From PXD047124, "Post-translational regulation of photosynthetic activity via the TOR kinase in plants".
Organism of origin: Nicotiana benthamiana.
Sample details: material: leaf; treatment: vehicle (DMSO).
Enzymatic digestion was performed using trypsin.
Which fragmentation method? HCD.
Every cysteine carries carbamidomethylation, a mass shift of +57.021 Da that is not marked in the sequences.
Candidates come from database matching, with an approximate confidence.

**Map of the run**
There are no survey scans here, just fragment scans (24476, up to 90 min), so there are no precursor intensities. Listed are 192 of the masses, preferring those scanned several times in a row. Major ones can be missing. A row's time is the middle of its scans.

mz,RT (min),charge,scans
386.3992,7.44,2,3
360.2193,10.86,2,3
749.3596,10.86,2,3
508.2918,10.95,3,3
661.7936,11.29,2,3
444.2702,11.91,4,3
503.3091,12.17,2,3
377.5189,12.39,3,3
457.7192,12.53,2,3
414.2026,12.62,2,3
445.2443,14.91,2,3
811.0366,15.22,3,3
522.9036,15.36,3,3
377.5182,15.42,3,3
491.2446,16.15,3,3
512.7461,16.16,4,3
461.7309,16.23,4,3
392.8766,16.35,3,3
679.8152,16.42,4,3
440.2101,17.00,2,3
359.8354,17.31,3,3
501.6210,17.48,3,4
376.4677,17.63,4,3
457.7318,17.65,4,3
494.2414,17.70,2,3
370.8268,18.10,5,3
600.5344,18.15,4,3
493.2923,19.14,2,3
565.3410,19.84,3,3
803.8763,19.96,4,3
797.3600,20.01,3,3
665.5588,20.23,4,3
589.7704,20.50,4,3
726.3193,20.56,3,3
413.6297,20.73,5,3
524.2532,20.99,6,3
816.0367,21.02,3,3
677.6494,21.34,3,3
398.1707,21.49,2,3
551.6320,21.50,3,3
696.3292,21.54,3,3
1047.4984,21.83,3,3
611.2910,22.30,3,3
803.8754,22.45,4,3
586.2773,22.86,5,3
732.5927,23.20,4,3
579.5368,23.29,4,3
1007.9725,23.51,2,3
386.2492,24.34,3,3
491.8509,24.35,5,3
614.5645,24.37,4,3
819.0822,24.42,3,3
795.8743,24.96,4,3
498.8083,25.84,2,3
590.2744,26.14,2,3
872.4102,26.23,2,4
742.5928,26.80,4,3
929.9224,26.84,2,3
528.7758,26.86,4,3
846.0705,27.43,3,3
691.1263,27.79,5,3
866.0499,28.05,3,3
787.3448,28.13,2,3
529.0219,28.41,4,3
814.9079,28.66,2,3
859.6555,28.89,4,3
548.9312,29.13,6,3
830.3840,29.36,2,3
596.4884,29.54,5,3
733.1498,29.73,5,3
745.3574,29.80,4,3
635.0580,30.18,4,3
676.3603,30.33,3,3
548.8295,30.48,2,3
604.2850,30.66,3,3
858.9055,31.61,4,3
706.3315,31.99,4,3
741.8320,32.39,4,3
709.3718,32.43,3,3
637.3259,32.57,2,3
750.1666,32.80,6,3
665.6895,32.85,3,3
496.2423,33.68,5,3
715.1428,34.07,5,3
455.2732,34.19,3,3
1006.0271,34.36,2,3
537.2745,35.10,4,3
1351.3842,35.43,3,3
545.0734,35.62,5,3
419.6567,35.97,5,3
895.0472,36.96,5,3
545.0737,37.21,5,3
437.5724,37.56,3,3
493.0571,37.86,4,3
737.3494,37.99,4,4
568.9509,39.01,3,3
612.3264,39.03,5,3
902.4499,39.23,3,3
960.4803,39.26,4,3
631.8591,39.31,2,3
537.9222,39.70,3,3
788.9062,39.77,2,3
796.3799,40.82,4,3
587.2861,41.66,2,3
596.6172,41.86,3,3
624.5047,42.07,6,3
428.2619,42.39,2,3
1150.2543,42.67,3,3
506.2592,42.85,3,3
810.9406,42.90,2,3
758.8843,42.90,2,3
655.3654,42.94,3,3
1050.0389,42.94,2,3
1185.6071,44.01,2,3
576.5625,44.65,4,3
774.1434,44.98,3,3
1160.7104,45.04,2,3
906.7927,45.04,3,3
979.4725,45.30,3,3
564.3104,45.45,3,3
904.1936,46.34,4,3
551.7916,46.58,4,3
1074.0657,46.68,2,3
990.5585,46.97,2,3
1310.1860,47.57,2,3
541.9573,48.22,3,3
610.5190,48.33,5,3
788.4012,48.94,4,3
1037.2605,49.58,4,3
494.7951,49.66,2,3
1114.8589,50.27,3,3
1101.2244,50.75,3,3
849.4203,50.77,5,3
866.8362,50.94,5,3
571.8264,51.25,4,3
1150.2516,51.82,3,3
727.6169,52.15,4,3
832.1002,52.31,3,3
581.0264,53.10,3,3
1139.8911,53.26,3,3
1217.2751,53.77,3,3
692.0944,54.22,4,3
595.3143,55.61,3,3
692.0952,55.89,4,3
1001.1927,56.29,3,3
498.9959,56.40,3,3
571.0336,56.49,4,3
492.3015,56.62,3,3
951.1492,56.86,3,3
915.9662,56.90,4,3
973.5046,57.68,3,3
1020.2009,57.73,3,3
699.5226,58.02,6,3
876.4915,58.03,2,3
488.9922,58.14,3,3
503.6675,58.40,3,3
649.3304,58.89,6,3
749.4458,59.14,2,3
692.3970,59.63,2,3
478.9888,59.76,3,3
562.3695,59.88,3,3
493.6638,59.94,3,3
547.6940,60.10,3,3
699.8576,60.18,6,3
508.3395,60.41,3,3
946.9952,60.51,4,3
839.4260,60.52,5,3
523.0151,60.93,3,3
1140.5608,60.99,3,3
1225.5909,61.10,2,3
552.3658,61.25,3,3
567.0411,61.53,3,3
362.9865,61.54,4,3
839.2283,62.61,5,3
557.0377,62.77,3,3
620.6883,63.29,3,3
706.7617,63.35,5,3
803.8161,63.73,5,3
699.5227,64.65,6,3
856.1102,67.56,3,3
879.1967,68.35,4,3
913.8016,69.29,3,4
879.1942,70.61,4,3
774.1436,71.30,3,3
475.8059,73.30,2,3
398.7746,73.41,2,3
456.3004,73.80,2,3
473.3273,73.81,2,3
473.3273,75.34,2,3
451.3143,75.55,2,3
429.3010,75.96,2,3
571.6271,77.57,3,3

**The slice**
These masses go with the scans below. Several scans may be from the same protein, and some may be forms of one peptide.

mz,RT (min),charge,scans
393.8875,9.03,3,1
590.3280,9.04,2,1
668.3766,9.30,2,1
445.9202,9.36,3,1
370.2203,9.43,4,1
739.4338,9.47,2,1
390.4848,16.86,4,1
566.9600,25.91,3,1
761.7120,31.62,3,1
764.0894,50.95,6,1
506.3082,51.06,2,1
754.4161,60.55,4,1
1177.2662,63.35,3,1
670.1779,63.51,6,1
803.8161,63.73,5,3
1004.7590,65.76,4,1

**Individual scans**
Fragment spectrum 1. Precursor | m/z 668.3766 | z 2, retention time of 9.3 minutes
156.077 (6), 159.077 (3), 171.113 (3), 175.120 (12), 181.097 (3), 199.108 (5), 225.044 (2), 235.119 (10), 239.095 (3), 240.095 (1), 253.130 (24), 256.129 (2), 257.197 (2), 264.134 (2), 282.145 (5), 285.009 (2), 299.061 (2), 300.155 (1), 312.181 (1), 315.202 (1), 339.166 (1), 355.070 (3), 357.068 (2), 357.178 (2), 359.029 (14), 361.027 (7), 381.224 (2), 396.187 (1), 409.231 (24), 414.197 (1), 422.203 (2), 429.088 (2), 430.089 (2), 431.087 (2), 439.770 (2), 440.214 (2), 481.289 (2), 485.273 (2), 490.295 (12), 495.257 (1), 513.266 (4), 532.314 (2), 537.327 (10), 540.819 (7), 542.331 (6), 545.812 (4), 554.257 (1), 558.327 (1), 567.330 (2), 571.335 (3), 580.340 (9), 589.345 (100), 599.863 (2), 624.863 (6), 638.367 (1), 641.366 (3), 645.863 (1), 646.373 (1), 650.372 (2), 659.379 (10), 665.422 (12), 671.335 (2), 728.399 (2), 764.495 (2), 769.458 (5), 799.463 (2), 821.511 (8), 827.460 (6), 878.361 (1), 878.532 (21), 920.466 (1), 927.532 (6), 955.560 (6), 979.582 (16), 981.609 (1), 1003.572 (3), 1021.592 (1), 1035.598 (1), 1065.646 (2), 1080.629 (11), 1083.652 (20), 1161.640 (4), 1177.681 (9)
Candidates, best first:
- SAPTTGGVKKPHR, 0.99
From: Histone H3.3 (H3, Q76N23, Nicotiana tabacum)
Matched peaks: y1 at 175.120; y2 at 312.181; y3 at 409.231; y4 at 537.327; y5 at 665.422; y6 at 764.495; y7 at 821.511; y8 at 878.532; y8^2 at 439.770; y9 at 979.582; y9^2 at 490.295; y10 at 1080.629; y10^2 at 540.819; y11 at 1177.681; y11^2 at 589.345; y12^2 at 624.863; b2 at 159.077; b3 at 256.129; b4 at 357.178; b8 at 671.335; b10 at 927.532; b12 at 1161.640; y9-H2O^2 at 481.289; y11-H2O^2 at 580.340; b4-H2O at 339.166; b5-H2O at 440.214; b7-H2O at 554.257; precursor-H2O^2 at 659.379; internal-PT-CO at 171.113; internal-PT-H2O at 181.097; internal-PT at 199.108; internal-PH at 235.119; internal-KK at 257.197; internal-PTT-H2O at 282.145; internal-PTT at 300.155; internal-PTTGG at 414.197; internal-PTTGGV at 513.266

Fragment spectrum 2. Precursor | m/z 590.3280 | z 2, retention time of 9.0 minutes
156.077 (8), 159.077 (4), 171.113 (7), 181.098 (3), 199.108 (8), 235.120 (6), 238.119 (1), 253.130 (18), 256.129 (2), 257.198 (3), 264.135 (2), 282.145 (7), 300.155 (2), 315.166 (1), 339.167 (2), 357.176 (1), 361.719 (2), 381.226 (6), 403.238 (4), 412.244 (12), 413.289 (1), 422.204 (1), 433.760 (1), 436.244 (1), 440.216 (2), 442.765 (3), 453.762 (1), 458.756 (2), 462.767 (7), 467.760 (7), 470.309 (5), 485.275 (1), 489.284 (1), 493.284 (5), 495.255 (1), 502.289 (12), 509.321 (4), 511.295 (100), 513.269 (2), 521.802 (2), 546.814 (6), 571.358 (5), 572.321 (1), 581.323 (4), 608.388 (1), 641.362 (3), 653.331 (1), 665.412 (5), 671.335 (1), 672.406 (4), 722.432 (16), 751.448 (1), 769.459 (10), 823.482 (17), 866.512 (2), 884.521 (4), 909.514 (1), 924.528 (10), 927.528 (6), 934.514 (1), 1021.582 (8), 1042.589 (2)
Against scan 1, the neutral mass is about 156.10 Da lighter. Recurring here: scan 1's b2, b3, b4, b8 and b10. Shifted by that mass: scan 1's y3 to 253.130 (y2 here), y4 to 381.226 (y3 here), y5 to 509.321 (y4 here), y6 to 608.388 (y5 here), y7 to 665.412 (y6 here).
Candidates, best first:
- SAPTTGGVKKPH, 0.99
From: Histone H3.3 (H3, Q76N23, Nicotiana tabacum)
Matched peaks: y1 at 156.077; y2 at 253.130; y3 at 381.226; y4 at 509.321; y5 at 608.388; y6 at 665.412; y7 at 722.432; y7^2 at 361.719; y8 at 823.482; y8^2 at 412.244; y9 at 924.528; y9^2 at 462.767; y10 at 1021.582; y10^2 at 511.295; y11^2 at 546.814; b2 at 159.077; b3 at 256.129; b4 at 357.176; b8 at 671.335; b10 at 927.528; y2-H2O at 235.120; y8-H2O^2 at 403.238; y9-H2O^2 at 453.762; y10-H2O^2 at 502.289; b3-H2O at 238.119; b4-H2O at 339.167; b5-H2O at 440.216; b8-H2O at 653.331; b10-H2O at 909.514; precursor-H2O^2 at 581.323; internal-PT-CO at 171.113; internal-PT-H2O at 181.098; internal-PT at 199.108; internal-KK at 257.198; internal-PTT-H2O at 282.145; internal-PTT at 300.155; internal-TGGV at 315.166; internal-GVKK at 413.289; internal-PTTGGV at 513.269

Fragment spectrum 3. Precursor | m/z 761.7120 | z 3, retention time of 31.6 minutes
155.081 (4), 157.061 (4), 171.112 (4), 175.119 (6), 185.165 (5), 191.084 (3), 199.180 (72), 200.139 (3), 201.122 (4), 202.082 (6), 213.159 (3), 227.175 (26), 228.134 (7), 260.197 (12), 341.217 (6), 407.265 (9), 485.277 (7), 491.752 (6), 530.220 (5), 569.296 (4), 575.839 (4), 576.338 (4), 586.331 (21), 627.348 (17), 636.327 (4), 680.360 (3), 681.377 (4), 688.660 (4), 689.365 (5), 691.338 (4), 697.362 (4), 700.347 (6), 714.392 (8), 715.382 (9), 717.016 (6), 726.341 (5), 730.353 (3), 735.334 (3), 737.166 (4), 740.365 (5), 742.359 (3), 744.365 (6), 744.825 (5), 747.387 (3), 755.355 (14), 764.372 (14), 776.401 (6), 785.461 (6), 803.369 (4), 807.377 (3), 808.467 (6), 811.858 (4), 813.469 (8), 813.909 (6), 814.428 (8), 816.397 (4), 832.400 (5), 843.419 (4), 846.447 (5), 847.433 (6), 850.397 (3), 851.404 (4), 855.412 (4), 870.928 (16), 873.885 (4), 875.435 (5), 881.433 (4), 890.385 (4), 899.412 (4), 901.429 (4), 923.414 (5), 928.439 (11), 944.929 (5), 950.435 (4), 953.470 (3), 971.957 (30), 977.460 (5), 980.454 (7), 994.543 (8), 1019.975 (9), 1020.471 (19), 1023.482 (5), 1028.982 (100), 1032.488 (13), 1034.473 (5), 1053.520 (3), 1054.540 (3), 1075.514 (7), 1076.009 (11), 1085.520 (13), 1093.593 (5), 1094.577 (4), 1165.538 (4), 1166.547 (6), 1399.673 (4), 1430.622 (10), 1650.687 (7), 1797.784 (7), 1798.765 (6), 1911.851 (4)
Candidates, best first:
- IINSDNVQEAARETDGYFIK, 0.99
From: Glucose-1-phosphate adenylyltransferase (LOC104219530, A0A1U7W2P2, Nicotiana sylvestris)
Matched peaks: y2 at 260.197; y3 at 407.265; y5 at 627.348; y7 at 843.419; y12 at 1399.673; y12^2 at 700.347; y13^2 at 764.372; y14^2 at 813.909; y15^2 at 870.928; y16^2 at 928.439; y17^2 at 971.957; y18^2 at 1028.982; y19^2 at 1085.520; b2 at 227.175; b3 at 341.217; y12-H2O^2 at 691.338; y18-H2O^2 at 1019.975; y18-NH3^2 at 1020.471; a2 at 199.180; internal-IN-CO at 200.139; internal-NS at 202.082; internal-IN at 228.134

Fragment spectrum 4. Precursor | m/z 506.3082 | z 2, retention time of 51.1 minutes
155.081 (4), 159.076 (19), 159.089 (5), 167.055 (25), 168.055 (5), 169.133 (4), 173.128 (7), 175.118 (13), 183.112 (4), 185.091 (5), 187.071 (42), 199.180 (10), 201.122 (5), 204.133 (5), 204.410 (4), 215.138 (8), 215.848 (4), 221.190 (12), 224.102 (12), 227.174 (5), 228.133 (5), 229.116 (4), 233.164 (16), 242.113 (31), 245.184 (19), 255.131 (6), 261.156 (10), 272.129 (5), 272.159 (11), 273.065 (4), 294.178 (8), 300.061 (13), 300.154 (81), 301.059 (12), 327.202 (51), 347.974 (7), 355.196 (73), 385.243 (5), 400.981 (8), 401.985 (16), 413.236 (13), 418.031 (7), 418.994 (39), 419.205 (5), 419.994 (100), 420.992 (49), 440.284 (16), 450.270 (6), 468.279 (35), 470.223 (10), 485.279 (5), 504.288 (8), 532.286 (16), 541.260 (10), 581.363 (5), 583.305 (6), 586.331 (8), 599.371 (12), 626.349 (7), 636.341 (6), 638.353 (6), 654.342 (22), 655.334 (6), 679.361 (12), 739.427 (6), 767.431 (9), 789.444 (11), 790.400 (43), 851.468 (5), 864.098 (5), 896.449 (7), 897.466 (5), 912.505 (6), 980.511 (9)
Candidates, best first:
- DALIPSGIII, 0.98
From: Glucose-1-phosphate adenylyltransferase (LOC104219530, A0A1U7W2P2, Nicotiana sylvestris)
Matched peaks: y2 at 245.184; y6 at 599.371; b2 at 187.071; b3 at 300.154; b4 at 413.236; b7 at 654.342; b8 at 767.431; y2-H2O at 227.174; y6-H2O at 581.363; b7-H2O at 636.341; a2 at 159.076; a3 at 272.159; a4 at 385.243; a7 at 626.349; a8 at 739.427; internal-PSG-H2O at 224.102; internal-PSG at 242.113; internal-IPSG at 355.196; internal-PSGII at 468.279

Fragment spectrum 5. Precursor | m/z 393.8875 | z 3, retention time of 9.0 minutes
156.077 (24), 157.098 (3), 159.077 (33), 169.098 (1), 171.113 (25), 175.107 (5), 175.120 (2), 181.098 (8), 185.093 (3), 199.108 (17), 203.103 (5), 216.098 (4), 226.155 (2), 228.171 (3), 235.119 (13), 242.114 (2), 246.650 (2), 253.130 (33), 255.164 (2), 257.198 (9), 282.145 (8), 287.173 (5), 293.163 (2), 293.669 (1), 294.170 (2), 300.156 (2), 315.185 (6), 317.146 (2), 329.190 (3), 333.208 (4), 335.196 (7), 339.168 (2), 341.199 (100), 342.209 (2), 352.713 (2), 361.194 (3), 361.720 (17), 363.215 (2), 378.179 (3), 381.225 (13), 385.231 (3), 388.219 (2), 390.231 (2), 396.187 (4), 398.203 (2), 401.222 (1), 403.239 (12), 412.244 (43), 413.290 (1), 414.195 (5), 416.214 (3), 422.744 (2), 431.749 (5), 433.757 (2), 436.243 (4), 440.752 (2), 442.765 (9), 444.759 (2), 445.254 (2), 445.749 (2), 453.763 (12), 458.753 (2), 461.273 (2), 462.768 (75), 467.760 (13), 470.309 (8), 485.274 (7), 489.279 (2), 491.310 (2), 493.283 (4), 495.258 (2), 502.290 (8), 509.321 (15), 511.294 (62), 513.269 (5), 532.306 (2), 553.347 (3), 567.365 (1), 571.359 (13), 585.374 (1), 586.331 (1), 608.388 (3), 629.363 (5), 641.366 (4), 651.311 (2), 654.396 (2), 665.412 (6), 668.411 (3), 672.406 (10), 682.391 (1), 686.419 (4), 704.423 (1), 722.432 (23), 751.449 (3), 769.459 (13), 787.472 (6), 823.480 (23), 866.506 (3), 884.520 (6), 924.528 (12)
Same neutral mass as scan 2, in a different charge state and at about the same time. Recurring here: that scan's y6, y7, y7^2, y8, y8^2, y9, y9^2 and y10^2.
Candidates, best first:
- SAPTTGGVKKPH, 0.99
From: Histone H3.3 (H3, Q76N23, Nicotiana tabacum)
Matched peaks: y1 at 156.077; y2 at 253.130; y3 at 381.225; y4 at 509.321; y4^2 at 255.164; y5 at 608.388; y6 at 665.412; y6^2 at 333.208; y7 at 722.432; y7^2 at 361.720; y8 at 823.480; y8^2 at 412.244; y9 at 924.528; y9^2 at 462.768; y10^2 at 511.294; y10^3 at 341.199; b2 at 159.077; y2-H2O at 235.119; y3-H2O at 363.215; y4-H2O at 491.310; y4-NH3^2 at 246.650; y8-H2O^2 at 403.239; y9-H2O^2 at 453.763; y10-H2O^2 at 502.290; b4-H2O at 339.168; internal-GV at 157.098; internal-AP at 169.098; internal-PT-CO at 171.113; internal-TT-CO at 175.107; internal-PT-H2O at 181.098; internal-TT-H2O at 185.093; internal-PT at 199.108; internal-TT at 203.103; internal-TGG at 216.098; internal-KP at 226.155; internal-VK at 228.171; internal-KK at 257.198; internal-PTT-H2O at 282.145; internal-PTT at 300.156; internal-TTGG at 317.146; internal-GVKK at 413.290; internal-PTTGGV at 513.269

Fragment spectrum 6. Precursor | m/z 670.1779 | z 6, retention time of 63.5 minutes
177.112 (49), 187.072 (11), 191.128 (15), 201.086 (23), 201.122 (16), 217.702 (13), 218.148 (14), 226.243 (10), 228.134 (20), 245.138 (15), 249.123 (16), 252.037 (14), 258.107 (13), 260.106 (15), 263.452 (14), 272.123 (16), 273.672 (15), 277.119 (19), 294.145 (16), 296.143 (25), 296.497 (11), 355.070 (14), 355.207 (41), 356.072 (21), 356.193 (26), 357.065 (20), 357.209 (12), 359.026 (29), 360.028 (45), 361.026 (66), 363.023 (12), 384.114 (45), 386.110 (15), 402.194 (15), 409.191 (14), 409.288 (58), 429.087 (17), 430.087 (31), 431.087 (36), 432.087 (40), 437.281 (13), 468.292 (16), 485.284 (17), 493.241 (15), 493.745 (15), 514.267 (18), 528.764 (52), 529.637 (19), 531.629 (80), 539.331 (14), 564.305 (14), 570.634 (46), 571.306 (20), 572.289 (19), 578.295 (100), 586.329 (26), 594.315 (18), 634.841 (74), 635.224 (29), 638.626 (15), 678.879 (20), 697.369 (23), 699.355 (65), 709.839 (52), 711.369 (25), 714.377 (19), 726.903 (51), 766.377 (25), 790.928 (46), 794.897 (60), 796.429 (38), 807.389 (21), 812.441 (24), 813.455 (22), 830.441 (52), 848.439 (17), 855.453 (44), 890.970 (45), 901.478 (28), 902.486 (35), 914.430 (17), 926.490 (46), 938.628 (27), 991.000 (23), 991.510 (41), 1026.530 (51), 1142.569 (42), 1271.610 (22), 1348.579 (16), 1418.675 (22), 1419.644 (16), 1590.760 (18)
Candidates, best first:
- TDLRFQSHAVLALQEAAEAYLVGLFEDTNLCAIHAK selected as M+1, 0.99
From: Histone H3.3 (H3, Q76N23, Nicotiana tabacum)
Matched peaks: y2 at 218.148; y3 at 355.207; y4 at 468.292; y5 at 539.331; y6 at 699.355; y7 at 812.441; y8 at 926.490; y9^2 at 514.267; y10 at 1142.569; y11 at 1271.610; y12 at 1418.675; y12^2 at 709.839; y13^2 at 766.377; y14^2 at 794.897; b7 at 848.439; b8^2 at 493.241; b9^2 at 528.764; b10^2 at 578.295; b11^2 at 634.841; b13^2 at 726.903; b14^2 at 790.928; b15^2 at 855.453; b15^3 at 570.634; b16^2 at 890.970; b16^3 at 594.315; b18^2 at 991.000; b19^2 at 1026.530; y2-NH3 at 201.122; internal-EA at 201.086; internal-NL at 228.134; internal-FE-CO at 249.123; internal-QE at 258.107; internal-EAA at 272.123; internal-FE at 277.119; b8^2+i at 493.745; b18^2+i at 991.510

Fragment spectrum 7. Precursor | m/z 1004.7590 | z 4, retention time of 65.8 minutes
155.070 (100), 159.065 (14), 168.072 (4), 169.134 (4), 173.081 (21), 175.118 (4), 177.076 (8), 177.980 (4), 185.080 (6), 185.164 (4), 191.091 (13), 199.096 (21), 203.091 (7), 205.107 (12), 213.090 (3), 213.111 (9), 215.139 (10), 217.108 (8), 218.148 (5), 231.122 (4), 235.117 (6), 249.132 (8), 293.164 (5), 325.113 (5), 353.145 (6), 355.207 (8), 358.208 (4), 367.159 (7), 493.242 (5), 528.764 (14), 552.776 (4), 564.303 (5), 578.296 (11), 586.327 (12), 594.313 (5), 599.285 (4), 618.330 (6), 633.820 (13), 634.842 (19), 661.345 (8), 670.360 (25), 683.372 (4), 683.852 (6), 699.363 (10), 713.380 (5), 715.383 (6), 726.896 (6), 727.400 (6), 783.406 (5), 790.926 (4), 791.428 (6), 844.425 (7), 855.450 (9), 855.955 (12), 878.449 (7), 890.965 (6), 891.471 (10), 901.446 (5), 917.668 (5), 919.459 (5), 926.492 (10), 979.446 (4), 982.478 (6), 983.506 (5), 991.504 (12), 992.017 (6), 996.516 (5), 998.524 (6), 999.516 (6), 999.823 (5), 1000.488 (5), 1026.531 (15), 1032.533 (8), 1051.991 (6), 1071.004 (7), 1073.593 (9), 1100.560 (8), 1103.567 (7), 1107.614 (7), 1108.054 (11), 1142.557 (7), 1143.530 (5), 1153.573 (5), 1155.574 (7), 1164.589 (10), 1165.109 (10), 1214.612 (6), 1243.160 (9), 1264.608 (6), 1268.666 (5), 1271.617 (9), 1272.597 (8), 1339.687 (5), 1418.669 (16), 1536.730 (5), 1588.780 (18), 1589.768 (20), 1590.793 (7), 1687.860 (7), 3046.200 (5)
Candidates, best first:
- TDLRFQSHAVLALQEAAEAYLVGLFEDTNLCAIHAK selected as M+1, 0.60
- TDLRFQSHAVLALQ[Deamidated]EAAEAYLVGLFEDTNLCAIHAK, 0.25
A deamidated peptide is hard to tell from a heavier isotope of the unmodified one.
From: Histone H3.3 (H3, Q76N23, Nicotiana tabacum)
Matched peaks (best match): y2 at 218.148; y3 at 355.207; y6 at 699.363; y8 at 926.492; y10 at 1142.557; y11 at 1271.617; y12 at 1418.669; y14 at 1588.780; y15 at 1687.860; y15^2 at 844.425; y21^2 at 1153.573; b8^2 at 493.242; b9^2 at 528.764; b10 at 1155.574; b10^2 at 578.296; b11 at 1268.666; b11^2 at 634.842; b12 at 1339.687; b12^2 at 670.360; b13^2 at 726.896; b14^2 at 790.926; b15^2 at 855.450; b16^2 at 890.965; b16^3 at 594.313; b19^2 at 1026.531; b20^2 at 1108.054; b21^2 at 1164.589; b12-H2O^2 at 661.345; b18-NH3^2 at 982.478; b13^2+i at 727.400; b14^2+i at 791.428; b15^2+i at 855.955; b16^2+i at 891.471

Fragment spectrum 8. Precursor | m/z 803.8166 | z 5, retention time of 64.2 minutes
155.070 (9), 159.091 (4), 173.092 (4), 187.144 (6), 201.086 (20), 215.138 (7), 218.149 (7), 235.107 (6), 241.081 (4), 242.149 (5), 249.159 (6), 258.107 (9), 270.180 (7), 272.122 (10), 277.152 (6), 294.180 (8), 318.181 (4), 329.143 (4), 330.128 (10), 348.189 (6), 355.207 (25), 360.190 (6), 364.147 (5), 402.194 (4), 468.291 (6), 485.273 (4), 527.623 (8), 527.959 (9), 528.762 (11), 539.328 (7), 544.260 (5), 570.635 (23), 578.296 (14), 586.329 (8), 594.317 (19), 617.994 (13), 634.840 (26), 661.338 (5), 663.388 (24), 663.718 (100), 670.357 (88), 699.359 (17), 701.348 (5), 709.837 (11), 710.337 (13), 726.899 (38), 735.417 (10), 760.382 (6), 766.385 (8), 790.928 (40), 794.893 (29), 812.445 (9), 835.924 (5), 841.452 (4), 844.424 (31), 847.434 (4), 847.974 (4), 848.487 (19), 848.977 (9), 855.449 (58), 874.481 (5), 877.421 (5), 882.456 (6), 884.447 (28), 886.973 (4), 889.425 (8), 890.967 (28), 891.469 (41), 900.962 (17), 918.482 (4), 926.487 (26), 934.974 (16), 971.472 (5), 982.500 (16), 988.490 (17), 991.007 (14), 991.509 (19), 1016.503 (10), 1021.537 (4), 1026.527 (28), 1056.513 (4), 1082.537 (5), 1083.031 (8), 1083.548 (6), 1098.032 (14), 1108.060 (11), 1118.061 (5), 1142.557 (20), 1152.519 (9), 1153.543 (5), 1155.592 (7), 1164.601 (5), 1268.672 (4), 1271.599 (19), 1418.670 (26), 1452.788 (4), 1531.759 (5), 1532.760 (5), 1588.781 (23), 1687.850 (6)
Candidates, best first:
- TDLRFQSHAVLALQEAAEAYLVGLFEDTNLCAIHAK, 0.99
From: Histone H3.3 (H3, Q76N23, Nicotiana tabacum)
Matched peaks: y2 at 218.149; y3 at 355.207; y4 at 468.291; y5 at 539.328; y6 at 699.359; y7 at 812.445; y8 at 926.487; y10 at 1142.557; y11 at 1271.599; y12 at 1418.670; y12^2 at 709.837; y13 at 1531.759; y13^2 at 766.385; y14 at 1588.781; y14^2 at 794.893; y15 at 1687.850; y15^2 at 844.424; y16^2 at 900.962; y17^2 at 982.500; y19^2 at 1082.537; y20^2 at 1118.061; b9 at 1056.513; b9^2 at 528.762; b10 at 1155.592; b10^2 at 578.296; b11 at 1268.672; b11^2 at 634.840; b12^2 at 670.357; b13 at 1452.788; b13^2 at 726.899; b14^2 at 790.928; b14^3 at 527.623; b15^2 at 855.449; b15^3 at 570.635; b16^2 at 890.967; b16^3 at 594.317; b17^3 at 617.994; b18^2 at 991.007; b19^2 at 1026.527; b20^2 at 1108.060; b21^2 at 1164.601; b16-NH3^2 at 882.456; internal-EA-CO at 173.092; internal-EA at 201.086; internal-AY at 235.107; internal-LQ at 242.149; internal-YL-CO at 249.159; internal-QE at 258.107; internal-LVG at 270.180; internal-EAA at 272.122; internal-YL at 277.152; internal-GLF at 318.181; internal-QEA at 329.143; internal-AYL at 348.189; internal-EAY at 364.147; b14^3+i at 527.959; y12^2+i at 710.337; b16^2+i at 891.469; b18^2+i at 991.509; y19^2+i at 1083.031; y13+i at 1532.760

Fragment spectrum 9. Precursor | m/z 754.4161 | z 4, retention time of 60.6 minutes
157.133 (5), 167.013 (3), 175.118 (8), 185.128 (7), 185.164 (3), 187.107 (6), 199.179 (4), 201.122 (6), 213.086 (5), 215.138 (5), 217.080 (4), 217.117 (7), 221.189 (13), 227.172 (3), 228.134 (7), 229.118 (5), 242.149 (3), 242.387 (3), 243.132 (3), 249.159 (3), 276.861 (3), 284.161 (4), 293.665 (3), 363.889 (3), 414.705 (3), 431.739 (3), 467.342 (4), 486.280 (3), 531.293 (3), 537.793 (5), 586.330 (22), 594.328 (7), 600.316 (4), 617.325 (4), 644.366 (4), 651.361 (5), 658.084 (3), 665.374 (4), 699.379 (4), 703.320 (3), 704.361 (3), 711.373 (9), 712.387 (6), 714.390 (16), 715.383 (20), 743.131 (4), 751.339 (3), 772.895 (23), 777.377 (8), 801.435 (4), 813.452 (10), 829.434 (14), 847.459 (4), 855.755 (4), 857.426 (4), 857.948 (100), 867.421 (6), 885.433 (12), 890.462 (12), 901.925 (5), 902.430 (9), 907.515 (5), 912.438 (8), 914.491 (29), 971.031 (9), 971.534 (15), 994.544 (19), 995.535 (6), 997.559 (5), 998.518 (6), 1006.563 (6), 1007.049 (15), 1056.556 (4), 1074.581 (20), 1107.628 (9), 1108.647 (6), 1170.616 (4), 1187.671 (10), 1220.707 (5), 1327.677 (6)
Candidates, best first:
- YKELQDIIAILGLDELSEEDRLLVAR, 0.90
From: ATP synthase subunit beta, chloroplastic (atpB, Q3C1J5, Nicotiana sylvestris)
Matched peaks: y1 at 175.118; y8^2 at 486.280; y12^2 at 715.383; y13^2 at 772.895; y14^2 at 829.434; y15^2 at 857.948; y17^2 at 971.031; y18^2 at 1006.563; b6 at 777.377; b7 at 890.462; b9 at 1074.581; b9^2 at 537.793; b10 at 1187.671; b10^2 at 594.328; b16^2 at 914.491; y10-NH3 at 1170.616; y18-H2O^2 at 997.559; b9-H2O at 1056.556; internal-IA-CO at 157.133; internal-IA at 185.128; internal-II-CO at 199.179; internal-LS at 201.122; internal-EL-CO at 215.138; internal-SE at 217.080; internal-II at 227.172; internal-DI at 229.118; internal-LQ at 242.149; internal-EL at 243.132; y17^2+i at 971.534

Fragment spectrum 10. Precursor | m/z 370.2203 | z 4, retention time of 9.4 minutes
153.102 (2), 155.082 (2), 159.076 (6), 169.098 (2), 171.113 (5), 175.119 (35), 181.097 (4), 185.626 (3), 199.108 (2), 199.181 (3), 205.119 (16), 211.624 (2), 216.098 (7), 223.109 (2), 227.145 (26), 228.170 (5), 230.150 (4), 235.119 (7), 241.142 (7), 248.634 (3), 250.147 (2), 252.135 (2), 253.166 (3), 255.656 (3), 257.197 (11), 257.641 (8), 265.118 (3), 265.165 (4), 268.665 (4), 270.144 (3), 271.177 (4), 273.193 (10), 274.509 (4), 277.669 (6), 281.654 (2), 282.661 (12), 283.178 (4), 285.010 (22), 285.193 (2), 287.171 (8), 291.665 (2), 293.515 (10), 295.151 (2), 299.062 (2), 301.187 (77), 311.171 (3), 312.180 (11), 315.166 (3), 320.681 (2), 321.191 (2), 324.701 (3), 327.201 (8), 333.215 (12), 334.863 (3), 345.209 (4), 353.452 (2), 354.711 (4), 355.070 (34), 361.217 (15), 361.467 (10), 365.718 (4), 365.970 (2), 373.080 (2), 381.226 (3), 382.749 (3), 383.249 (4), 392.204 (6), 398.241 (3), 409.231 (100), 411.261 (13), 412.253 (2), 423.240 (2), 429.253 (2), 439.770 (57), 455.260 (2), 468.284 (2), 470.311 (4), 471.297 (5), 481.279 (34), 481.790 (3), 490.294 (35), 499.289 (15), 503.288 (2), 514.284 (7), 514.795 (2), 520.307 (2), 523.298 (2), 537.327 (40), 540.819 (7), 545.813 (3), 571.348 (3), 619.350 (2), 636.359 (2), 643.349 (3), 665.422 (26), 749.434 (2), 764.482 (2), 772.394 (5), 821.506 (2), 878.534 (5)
Compared with scan 1, this peptide measures about 142.11 Da heavier. Recurring here: that scan's y3, y4, y5, y7, y8, y8^2, y9^2 and y10^2. Shifted by that mass: that scan's b2 to 301.187 (b3 here), b3 to 398.241 (b4 here), b4 to 499.289 (b5 here).
Candidates, best first:
- K[Methyl]SAPTTGGVKKPHR, 0.85
From: Histone H3.3 (H3, Q76N23, Nicotiana tabacum)
Matched peaks: y1 at 175.119; y2 at 312.180; y3 at 409.231; y3^2 at 205.119; y4 at 537.327; y5 at 665.422; y5^2 at 333.215; y6^2 at 382.749; y7 at 821.506; y7^2 at 411.261; y7^3 at 274.509; y8 at 878.534; y8^2 at 439.770; y8^3 at 293.515; y9^2 at 490.294; y9^3 at 327.201; y10^2 at 540.819; b2 at 230.150; b3 at 301.187; b4 at 398.241; b5 at 499.289; b5^2 at 250.147; y2-NH3 at 295.151; y3-NH3 at 392.204; y5-NH3^2 at 324.701; b3-H2O at 283.178; b5-H2O at 481.279; b5-H2O^2 at 241.142; b6-H2O^2 at 291.665; a3 at 273.193; a5 at 471.297; precursor-H2O^4 at 365.718; internal-SA at 159.076; internal-AP at 169.098; internal-PT-CO at 171.113; internal-PT-H2O at 181.097; internal-PT at 199.108; internal-TGG at 216.098; internal-VK at 228.170; internal-PH at 235.119; internal-APT-H2O at 252.135; internal-KK at 257.197; internal-APT at 270.144; internal-GVK at 285.193; internal-TGGV at 315.166; precursor-H2O^4+i at 365.970

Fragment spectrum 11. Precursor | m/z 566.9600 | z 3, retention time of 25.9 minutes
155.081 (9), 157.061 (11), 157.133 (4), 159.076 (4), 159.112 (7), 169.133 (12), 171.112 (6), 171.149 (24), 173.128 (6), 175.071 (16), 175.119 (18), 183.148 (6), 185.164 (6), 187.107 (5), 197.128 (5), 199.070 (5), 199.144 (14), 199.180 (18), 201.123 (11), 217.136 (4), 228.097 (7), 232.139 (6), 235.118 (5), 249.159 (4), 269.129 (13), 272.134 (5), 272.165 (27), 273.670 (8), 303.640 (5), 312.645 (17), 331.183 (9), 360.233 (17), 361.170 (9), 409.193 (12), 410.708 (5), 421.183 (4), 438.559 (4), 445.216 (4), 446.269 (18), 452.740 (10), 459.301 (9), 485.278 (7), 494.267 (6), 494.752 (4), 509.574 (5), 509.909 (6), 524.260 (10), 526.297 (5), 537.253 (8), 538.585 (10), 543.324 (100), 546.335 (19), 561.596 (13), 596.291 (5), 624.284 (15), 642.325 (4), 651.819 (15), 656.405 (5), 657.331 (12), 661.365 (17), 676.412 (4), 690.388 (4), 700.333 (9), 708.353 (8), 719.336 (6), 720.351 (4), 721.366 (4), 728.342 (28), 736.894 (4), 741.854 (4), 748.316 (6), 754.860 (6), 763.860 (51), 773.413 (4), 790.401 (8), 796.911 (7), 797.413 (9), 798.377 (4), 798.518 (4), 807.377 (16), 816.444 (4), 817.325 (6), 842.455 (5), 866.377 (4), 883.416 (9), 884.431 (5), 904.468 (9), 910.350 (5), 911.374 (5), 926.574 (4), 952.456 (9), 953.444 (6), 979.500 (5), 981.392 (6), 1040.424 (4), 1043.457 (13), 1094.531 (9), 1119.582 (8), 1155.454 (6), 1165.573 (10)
Candidates, best first:
- VVTPHADYCLPGITR, 0.99
From: Branched-chain-amino-acid aminotransferase-like protein 1 (LOC104240766, A0A1U7XSP8, Nicotiana sylvestris)
Matched peaks: y1 at 175.119; y4 at 446.269; y5 at 543.324; y5^2 at 272.165; y6 at 656.405; y7 at 816.444; y8 at 979.500; y9 at 1094.531; y10 at 1165.573; y11^2 at 651.819; y12^2 at 700.333; b2 at 199.144; b8 at 883.416; b9 at 1043.457; y5-NH3 at 526.297; y13-H2O^2 at 741.854; a2 at 171.149; internal-PHAD at 421.183

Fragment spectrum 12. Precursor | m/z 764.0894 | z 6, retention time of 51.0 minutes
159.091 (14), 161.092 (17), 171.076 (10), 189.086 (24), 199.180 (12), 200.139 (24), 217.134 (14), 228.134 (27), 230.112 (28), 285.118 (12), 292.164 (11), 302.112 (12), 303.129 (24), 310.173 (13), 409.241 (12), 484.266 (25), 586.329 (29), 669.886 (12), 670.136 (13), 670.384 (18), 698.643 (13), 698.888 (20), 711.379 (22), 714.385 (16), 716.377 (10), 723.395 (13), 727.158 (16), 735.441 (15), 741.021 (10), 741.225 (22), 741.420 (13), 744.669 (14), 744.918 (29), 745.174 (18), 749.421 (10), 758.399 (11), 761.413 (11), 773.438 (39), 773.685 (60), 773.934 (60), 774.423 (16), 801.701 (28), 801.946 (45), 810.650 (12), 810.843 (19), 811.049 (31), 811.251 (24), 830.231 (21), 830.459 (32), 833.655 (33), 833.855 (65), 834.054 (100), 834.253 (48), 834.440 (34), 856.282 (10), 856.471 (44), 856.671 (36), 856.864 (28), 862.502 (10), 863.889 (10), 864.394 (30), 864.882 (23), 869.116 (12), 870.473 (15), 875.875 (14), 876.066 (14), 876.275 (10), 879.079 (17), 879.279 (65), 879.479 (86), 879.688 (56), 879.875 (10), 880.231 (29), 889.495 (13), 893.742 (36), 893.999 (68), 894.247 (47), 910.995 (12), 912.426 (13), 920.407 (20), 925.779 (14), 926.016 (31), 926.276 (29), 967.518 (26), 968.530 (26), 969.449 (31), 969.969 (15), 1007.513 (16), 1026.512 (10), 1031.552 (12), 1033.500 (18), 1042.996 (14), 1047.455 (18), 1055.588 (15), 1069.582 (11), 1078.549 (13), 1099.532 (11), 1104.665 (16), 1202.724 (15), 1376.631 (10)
Candidates, best first: not identified

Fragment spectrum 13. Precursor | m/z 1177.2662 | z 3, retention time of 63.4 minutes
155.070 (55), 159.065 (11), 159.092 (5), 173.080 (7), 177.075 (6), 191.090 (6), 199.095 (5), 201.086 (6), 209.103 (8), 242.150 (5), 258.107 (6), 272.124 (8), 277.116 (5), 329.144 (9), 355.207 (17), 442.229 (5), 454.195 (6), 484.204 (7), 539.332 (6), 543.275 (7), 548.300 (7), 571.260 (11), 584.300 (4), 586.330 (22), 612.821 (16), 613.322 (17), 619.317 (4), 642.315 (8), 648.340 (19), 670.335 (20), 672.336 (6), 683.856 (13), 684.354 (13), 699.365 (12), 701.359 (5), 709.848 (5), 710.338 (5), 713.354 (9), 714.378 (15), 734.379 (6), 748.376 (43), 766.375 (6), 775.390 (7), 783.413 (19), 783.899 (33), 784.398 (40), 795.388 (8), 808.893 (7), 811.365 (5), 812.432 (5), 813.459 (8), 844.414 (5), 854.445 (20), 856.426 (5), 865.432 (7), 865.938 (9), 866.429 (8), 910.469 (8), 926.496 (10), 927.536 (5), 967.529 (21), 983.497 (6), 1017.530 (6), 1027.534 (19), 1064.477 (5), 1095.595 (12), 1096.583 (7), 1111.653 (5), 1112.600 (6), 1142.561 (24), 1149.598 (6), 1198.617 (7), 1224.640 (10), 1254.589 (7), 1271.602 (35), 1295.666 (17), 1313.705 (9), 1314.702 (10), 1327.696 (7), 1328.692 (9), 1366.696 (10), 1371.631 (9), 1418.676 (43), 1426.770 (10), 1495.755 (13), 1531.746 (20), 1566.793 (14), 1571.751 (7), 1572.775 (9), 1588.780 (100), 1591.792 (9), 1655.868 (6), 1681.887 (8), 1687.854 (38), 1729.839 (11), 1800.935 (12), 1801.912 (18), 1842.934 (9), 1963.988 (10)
Against scan 8, the neutral mass is about 485.27 Da lighter. The peaks in common include that scan's y11, y12, y12^2, y13, y13^2, y14, y15 and y15^2. Moved by the same mass, divided by the ion's charge: that scan's b10 to 670.335 (b6 here), b11 to 783.413 (b7 here), b13 to 967.529 (b9 here), b14^2 to 548.300 (b10^2 here), b15^2 to 612.821 (b11^2 here).
Candidates, best first:
- FQSHAVLALQEAAEAYLVGLFEDTNLCAIHAK, 0.99
From: Histone H3.3 (H3, Q76N23, Nicotiana tabacum)
Matched peaks: y3 at 355.207; y5 at 539.332; y6 at 699.365; y7 at 812.432; y8 at 926.496; y9 at 1027.534; y10 at 1142.561; y11 at 1271.602; y12 at 1418.676; y12^2 at 709.848; y13 at 1531.746; y13^2 at 766.375; y14 at 1588.780; y15 at 1687.854; y15^2 at 844.414; y16 at 1800.935; y17 at 1963.988; b5 at 571.260; b6 at 670.335; b7 at 783.413; b8 at 854.445; b9 at 967.529; b10 at 1095.595; b10^2 at 548.300; b11 at 1224.640; b11^2 at 612.821; b12 at 1295.666; b12^2 at 648.340; b13 at 1366.696; b13^2 at 683.856; b14 at 1495.755; b14^2 at 748.376; b15 at 1566.793; b15^2 at 783.899; b16 at 1729.839; b16^2 at 865.432; b17 at 1842.934; y11-NH3 at 1254.589; y14-NH3 at 1571.751; b15-NH3^2 at 775.390; b16-H2O^2 at 856.426; internal-EA at 201.086; internal-HA at 209.103; internal-LQ at 242.150; internal-QE at 258.107; internal-EAA at 272.124; internal-FE at 277.116; internal-QEA at 329.144; internal-ALQE at 442.229; b11^2+i at 613.322; b13^2+i at 684.354; b15^2+i at 784.398; b16^2+i at 865.938

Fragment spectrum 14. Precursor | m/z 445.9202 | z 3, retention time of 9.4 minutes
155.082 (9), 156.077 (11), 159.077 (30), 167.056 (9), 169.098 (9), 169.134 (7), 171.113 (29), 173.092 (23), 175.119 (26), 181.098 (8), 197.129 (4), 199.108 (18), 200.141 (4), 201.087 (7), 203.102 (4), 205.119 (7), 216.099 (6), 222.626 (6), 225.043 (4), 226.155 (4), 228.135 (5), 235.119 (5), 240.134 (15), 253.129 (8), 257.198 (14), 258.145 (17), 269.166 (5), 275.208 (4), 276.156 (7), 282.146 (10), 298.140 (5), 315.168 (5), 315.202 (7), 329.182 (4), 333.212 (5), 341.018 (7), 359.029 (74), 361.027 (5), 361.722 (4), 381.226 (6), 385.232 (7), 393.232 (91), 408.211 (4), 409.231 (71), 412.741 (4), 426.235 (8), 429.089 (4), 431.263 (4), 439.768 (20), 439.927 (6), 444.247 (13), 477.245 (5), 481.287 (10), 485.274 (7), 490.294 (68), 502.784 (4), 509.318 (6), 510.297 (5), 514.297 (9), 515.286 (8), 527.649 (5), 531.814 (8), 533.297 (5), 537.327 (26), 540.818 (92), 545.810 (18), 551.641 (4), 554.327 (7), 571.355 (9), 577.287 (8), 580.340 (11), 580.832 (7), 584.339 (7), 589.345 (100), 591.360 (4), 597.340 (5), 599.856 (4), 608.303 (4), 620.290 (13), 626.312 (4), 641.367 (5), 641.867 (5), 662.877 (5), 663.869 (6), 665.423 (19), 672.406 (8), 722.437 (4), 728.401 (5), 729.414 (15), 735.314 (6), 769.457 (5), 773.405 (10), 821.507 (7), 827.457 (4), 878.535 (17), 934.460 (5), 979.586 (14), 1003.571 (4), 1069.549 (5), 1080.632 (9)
Same neutral mass as scan 1, at another charge and at about the same time. The peaks in common include scan 1's y7, y8, y8^2, y9, y9^2, y10, y10^2 and y11^2.
Candidates, best first:
- SAPTTGGVKKPHR, 0.99
From: Histone H3.3 (H3, Q76N23, Nicotiana tabacum)
Matched peaks: y1 at 175.119; y3 at 409.231; y3^2 at 205.119; y4 at 537.327; y4^2 at 269.166; y5 at 665.423; y5^2 at 333.212; y7 at 821.507; y8 at 878.535; y8^2 at 439.768; y9 at 979.586; y9^2 at 490.294; y10 at 1080.632; y10^2 at 540.818; y11^2 at 589.345; y11^3 at 393.232; b2 at 159.077; y9-H2O^2 at 481.287; y10-H2O^2 at 531.814; y11-H2O^2 at 580.340; y11-NH3^2 at 580.832; a3 at 228.135; internal-AP at 169.098; internal-PT-CO at 171.113; internal-PT-H2O at 181.098; internal-PT at 199.108; internal-TT at 203.102; internal-TGG at 216.099; internal-KP at 226.155; internal-PH at 235.119; internal-KK at 257.198; internal-TGGV at 315.168
Probably mixed in: AEKKPAEKKPVATEEK (4+, m/z 446.50): b2 at 201.087; y2 at 276.156; b3 at 329.182; b5 at 554.327; y5 at 577.287; y7 at 773.405

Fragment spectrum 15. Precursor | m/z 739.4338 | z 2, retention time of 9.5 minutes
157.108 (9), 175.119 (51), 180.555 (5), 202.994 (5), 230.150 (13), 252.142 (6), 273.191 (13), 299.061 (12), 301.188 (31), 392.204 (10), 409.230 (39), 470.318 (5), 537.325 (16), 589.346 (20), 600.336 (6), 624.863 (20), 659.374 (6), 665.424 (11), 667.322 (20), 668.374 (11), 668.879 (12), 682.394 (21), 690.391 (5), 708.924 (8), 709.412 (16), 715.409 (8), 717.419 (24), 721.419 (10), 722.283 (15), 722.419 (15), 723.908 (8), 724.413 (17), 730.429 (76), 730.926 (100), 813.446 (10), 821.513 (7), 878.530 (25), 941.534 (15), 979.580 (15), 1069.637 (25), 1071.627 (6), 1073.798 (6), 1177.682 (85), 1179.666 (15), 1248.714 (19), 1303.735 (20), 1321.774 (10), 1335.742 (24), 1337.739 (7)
The same neutral mass as scan 10, at another charge and at about the same time. Shared peaks include that scan's b2, b3, y1, y3, y4, y5, y7 and y8.
Candidates, best first:
- K[Methyl]SAPTTGGVKKPHR, 0.90
From: Histone H3.3 (H3, Q76N23, Nicotiana tabacum)
Matched peaks: y1 at 175.119; y3 at 409.230; y4 at 537.325; y5 at 665.424; y7 at 821.513; y8 at 878.530; y9 at 979.580; y11 at 1177.682; y11^2 at 589.346; y12 at 1248.714; y12^2 at 624.863; y13 at 1335.742; y13^2 at 668.374; b2 at 230.150; b3 at 301.188; b6 at 600.336; b9 at 813.446; b10 at 941.534; b11 at 1069.637; b13 at 1303.735; y1-H2O at 157.108; y3-NH3 at 392.204; y13-H2O^2 at 659.374; a3 at 273.191; precursor-H2O^2 at 730.429; precursor-NH3^2 at 730.926; y13^2+i at 668.879

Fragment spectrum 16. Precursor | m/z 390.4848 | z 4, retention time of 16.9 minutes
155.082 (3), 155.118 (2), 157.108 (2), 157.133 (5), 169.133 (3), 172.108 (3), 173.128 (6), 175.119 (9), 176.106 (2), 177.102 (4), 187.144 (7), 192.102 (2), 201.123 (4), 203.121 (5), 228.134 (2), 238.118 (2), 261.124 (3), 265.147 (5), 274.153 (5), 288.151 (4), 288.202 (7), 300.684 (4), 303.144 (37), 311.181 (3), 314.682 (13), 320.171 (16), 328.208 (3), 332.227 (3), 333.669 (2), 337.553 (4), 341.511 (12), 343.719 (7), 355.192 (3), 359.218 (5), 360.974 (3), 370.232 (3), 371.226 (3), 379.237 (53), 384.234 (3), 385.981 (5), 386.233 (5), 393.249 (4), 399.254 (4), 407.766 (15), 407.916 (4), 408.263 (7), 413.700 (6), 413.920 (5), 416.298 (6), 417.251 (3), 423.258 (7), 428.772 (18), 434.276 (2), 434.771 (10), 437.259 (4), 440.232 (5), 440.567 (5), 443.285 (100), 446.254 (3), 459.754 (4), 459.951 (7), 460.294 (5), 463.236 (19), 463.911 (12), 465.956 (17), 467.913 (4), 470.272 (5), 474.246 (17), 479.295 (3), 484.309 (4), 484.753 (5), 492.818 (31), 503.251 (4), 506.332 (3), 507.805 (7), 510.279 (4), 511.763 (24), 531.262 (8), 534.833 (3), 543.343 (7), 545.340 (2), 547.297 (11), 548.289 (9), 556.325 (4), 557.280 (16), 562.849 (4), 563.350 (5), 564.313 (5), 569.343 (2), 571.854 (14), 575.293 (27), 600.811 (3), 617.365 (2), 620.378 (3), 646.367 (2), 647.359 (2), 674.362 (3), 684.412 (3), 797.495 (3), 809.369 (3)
Candidates, best first:
- YRPGTVALREIRK, 0.99
From: Histone H3.3 (H3, Q76N23, Nicotiana tabacum)
Matched peaks: y3 at 416.298; y4 at 545.340; y6^2 at 407.766; y7^2 at 443.285; y8^2 at 492.818; y9^2 at 543.343; y10^2 at 571.854; y11^2 at 620.378; y11^3 at 413.920; y12^3 at 465.956; b2 at 320.171; b4 at 474.246; b5 at 575.293; b5^2 at 288.151; b6 at 674.362; y5-NH3 at 684.412; y6-NH3 at 797.495; y6-NH3^2 at 399.254; y7-H2O^2 at 434.276; y7-NH3^2 at 434.771; y8-NH3^2 at 484.309; y9-NH3^2 at 534.833; y10-H2O^2 at 562.849; b2-NH3 at 303.144; b5-H2O at 557.280; a4 at 446.254; a5 at 547.297; a6 at 646.367; precursor-H2O^4 at 385.981; internal-PG at 155.082; internal-TV-CO at 173.128; internal-TV at 201.123; internal-RPG at 311.181; internal-ALRE at 470.272; precursor-H2O^4+i at 386.233

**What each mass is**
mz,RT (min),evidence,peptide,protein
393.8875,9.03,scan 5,SAPTTGGVKKPH,H3
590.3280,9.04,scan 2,SAPTTGGVKKPH,H3
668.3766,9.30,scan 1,SAPTTGGVKKPHR,H3
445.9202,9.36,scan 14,SAPTTGGVKKPHR,H3
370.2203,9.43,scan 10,K[Methyl]SAPTTGGVKKPHR,H3
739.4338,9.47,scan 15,K[Methyl]SAPTTGGVKKPHR,H3
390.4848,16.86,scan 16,YRPGTVALREIRK,H3
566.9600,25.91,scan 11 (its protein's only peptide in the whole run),VVTPHADYCLPGITR,Branched-chain-amino-acid aminotransferase-like protein 1 (A0A1U7XSP8) (rests on one peptide)
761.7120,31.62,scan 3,IINSDNVQEAARETDGYFIK,Glucose-1-phosphate adenylyltransferase (A0A1U7W2P2)
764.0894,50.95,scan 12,unknown,-
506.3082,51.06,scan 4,DALIPSGIII,Glucose-1-phosphate adenylyltransferase (A0A1U7W2P2)
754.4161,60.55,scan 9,YKELQDIIAILGLDELSEEDRLLVAR,atpB
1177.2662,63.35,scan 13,FQSHAVLALQEAAEAYLVGLFEDTNLCAIHAK,H3
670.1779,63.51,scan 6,TDLRFQSHAVLALQEAAEAYLVGLFEDTNLCAIHAK selected as M+1,H3
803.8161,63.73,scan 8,TDLRFQSHAVLALQEAAEAYLVGLFEDTNLCAIHAK,H3
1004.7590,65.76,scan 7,TDLRFQSHAVLALQEAAEAYLVGLFEDTNLCAIHAK selected as M+1 (uncertain),H3

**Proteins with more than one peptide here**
- Scans 1, 2, 5, 6, 7, 8, 10, 13, 14, 15 and 16: 6 peptides of Histone H3.3 (H3, Q76N23, Nicotiana tabacum). These scans cover residues 28-54 and 81-116 of its 136 residues.
- Scans 3 and 4: 2 peptides of Glucose-1-phosphate adenylyltransferase (LOC104219530, A0A1U7W2P2, Nicotiana sylvestris). These scans cover residues 483-502 and 511-520 of its 520 residues.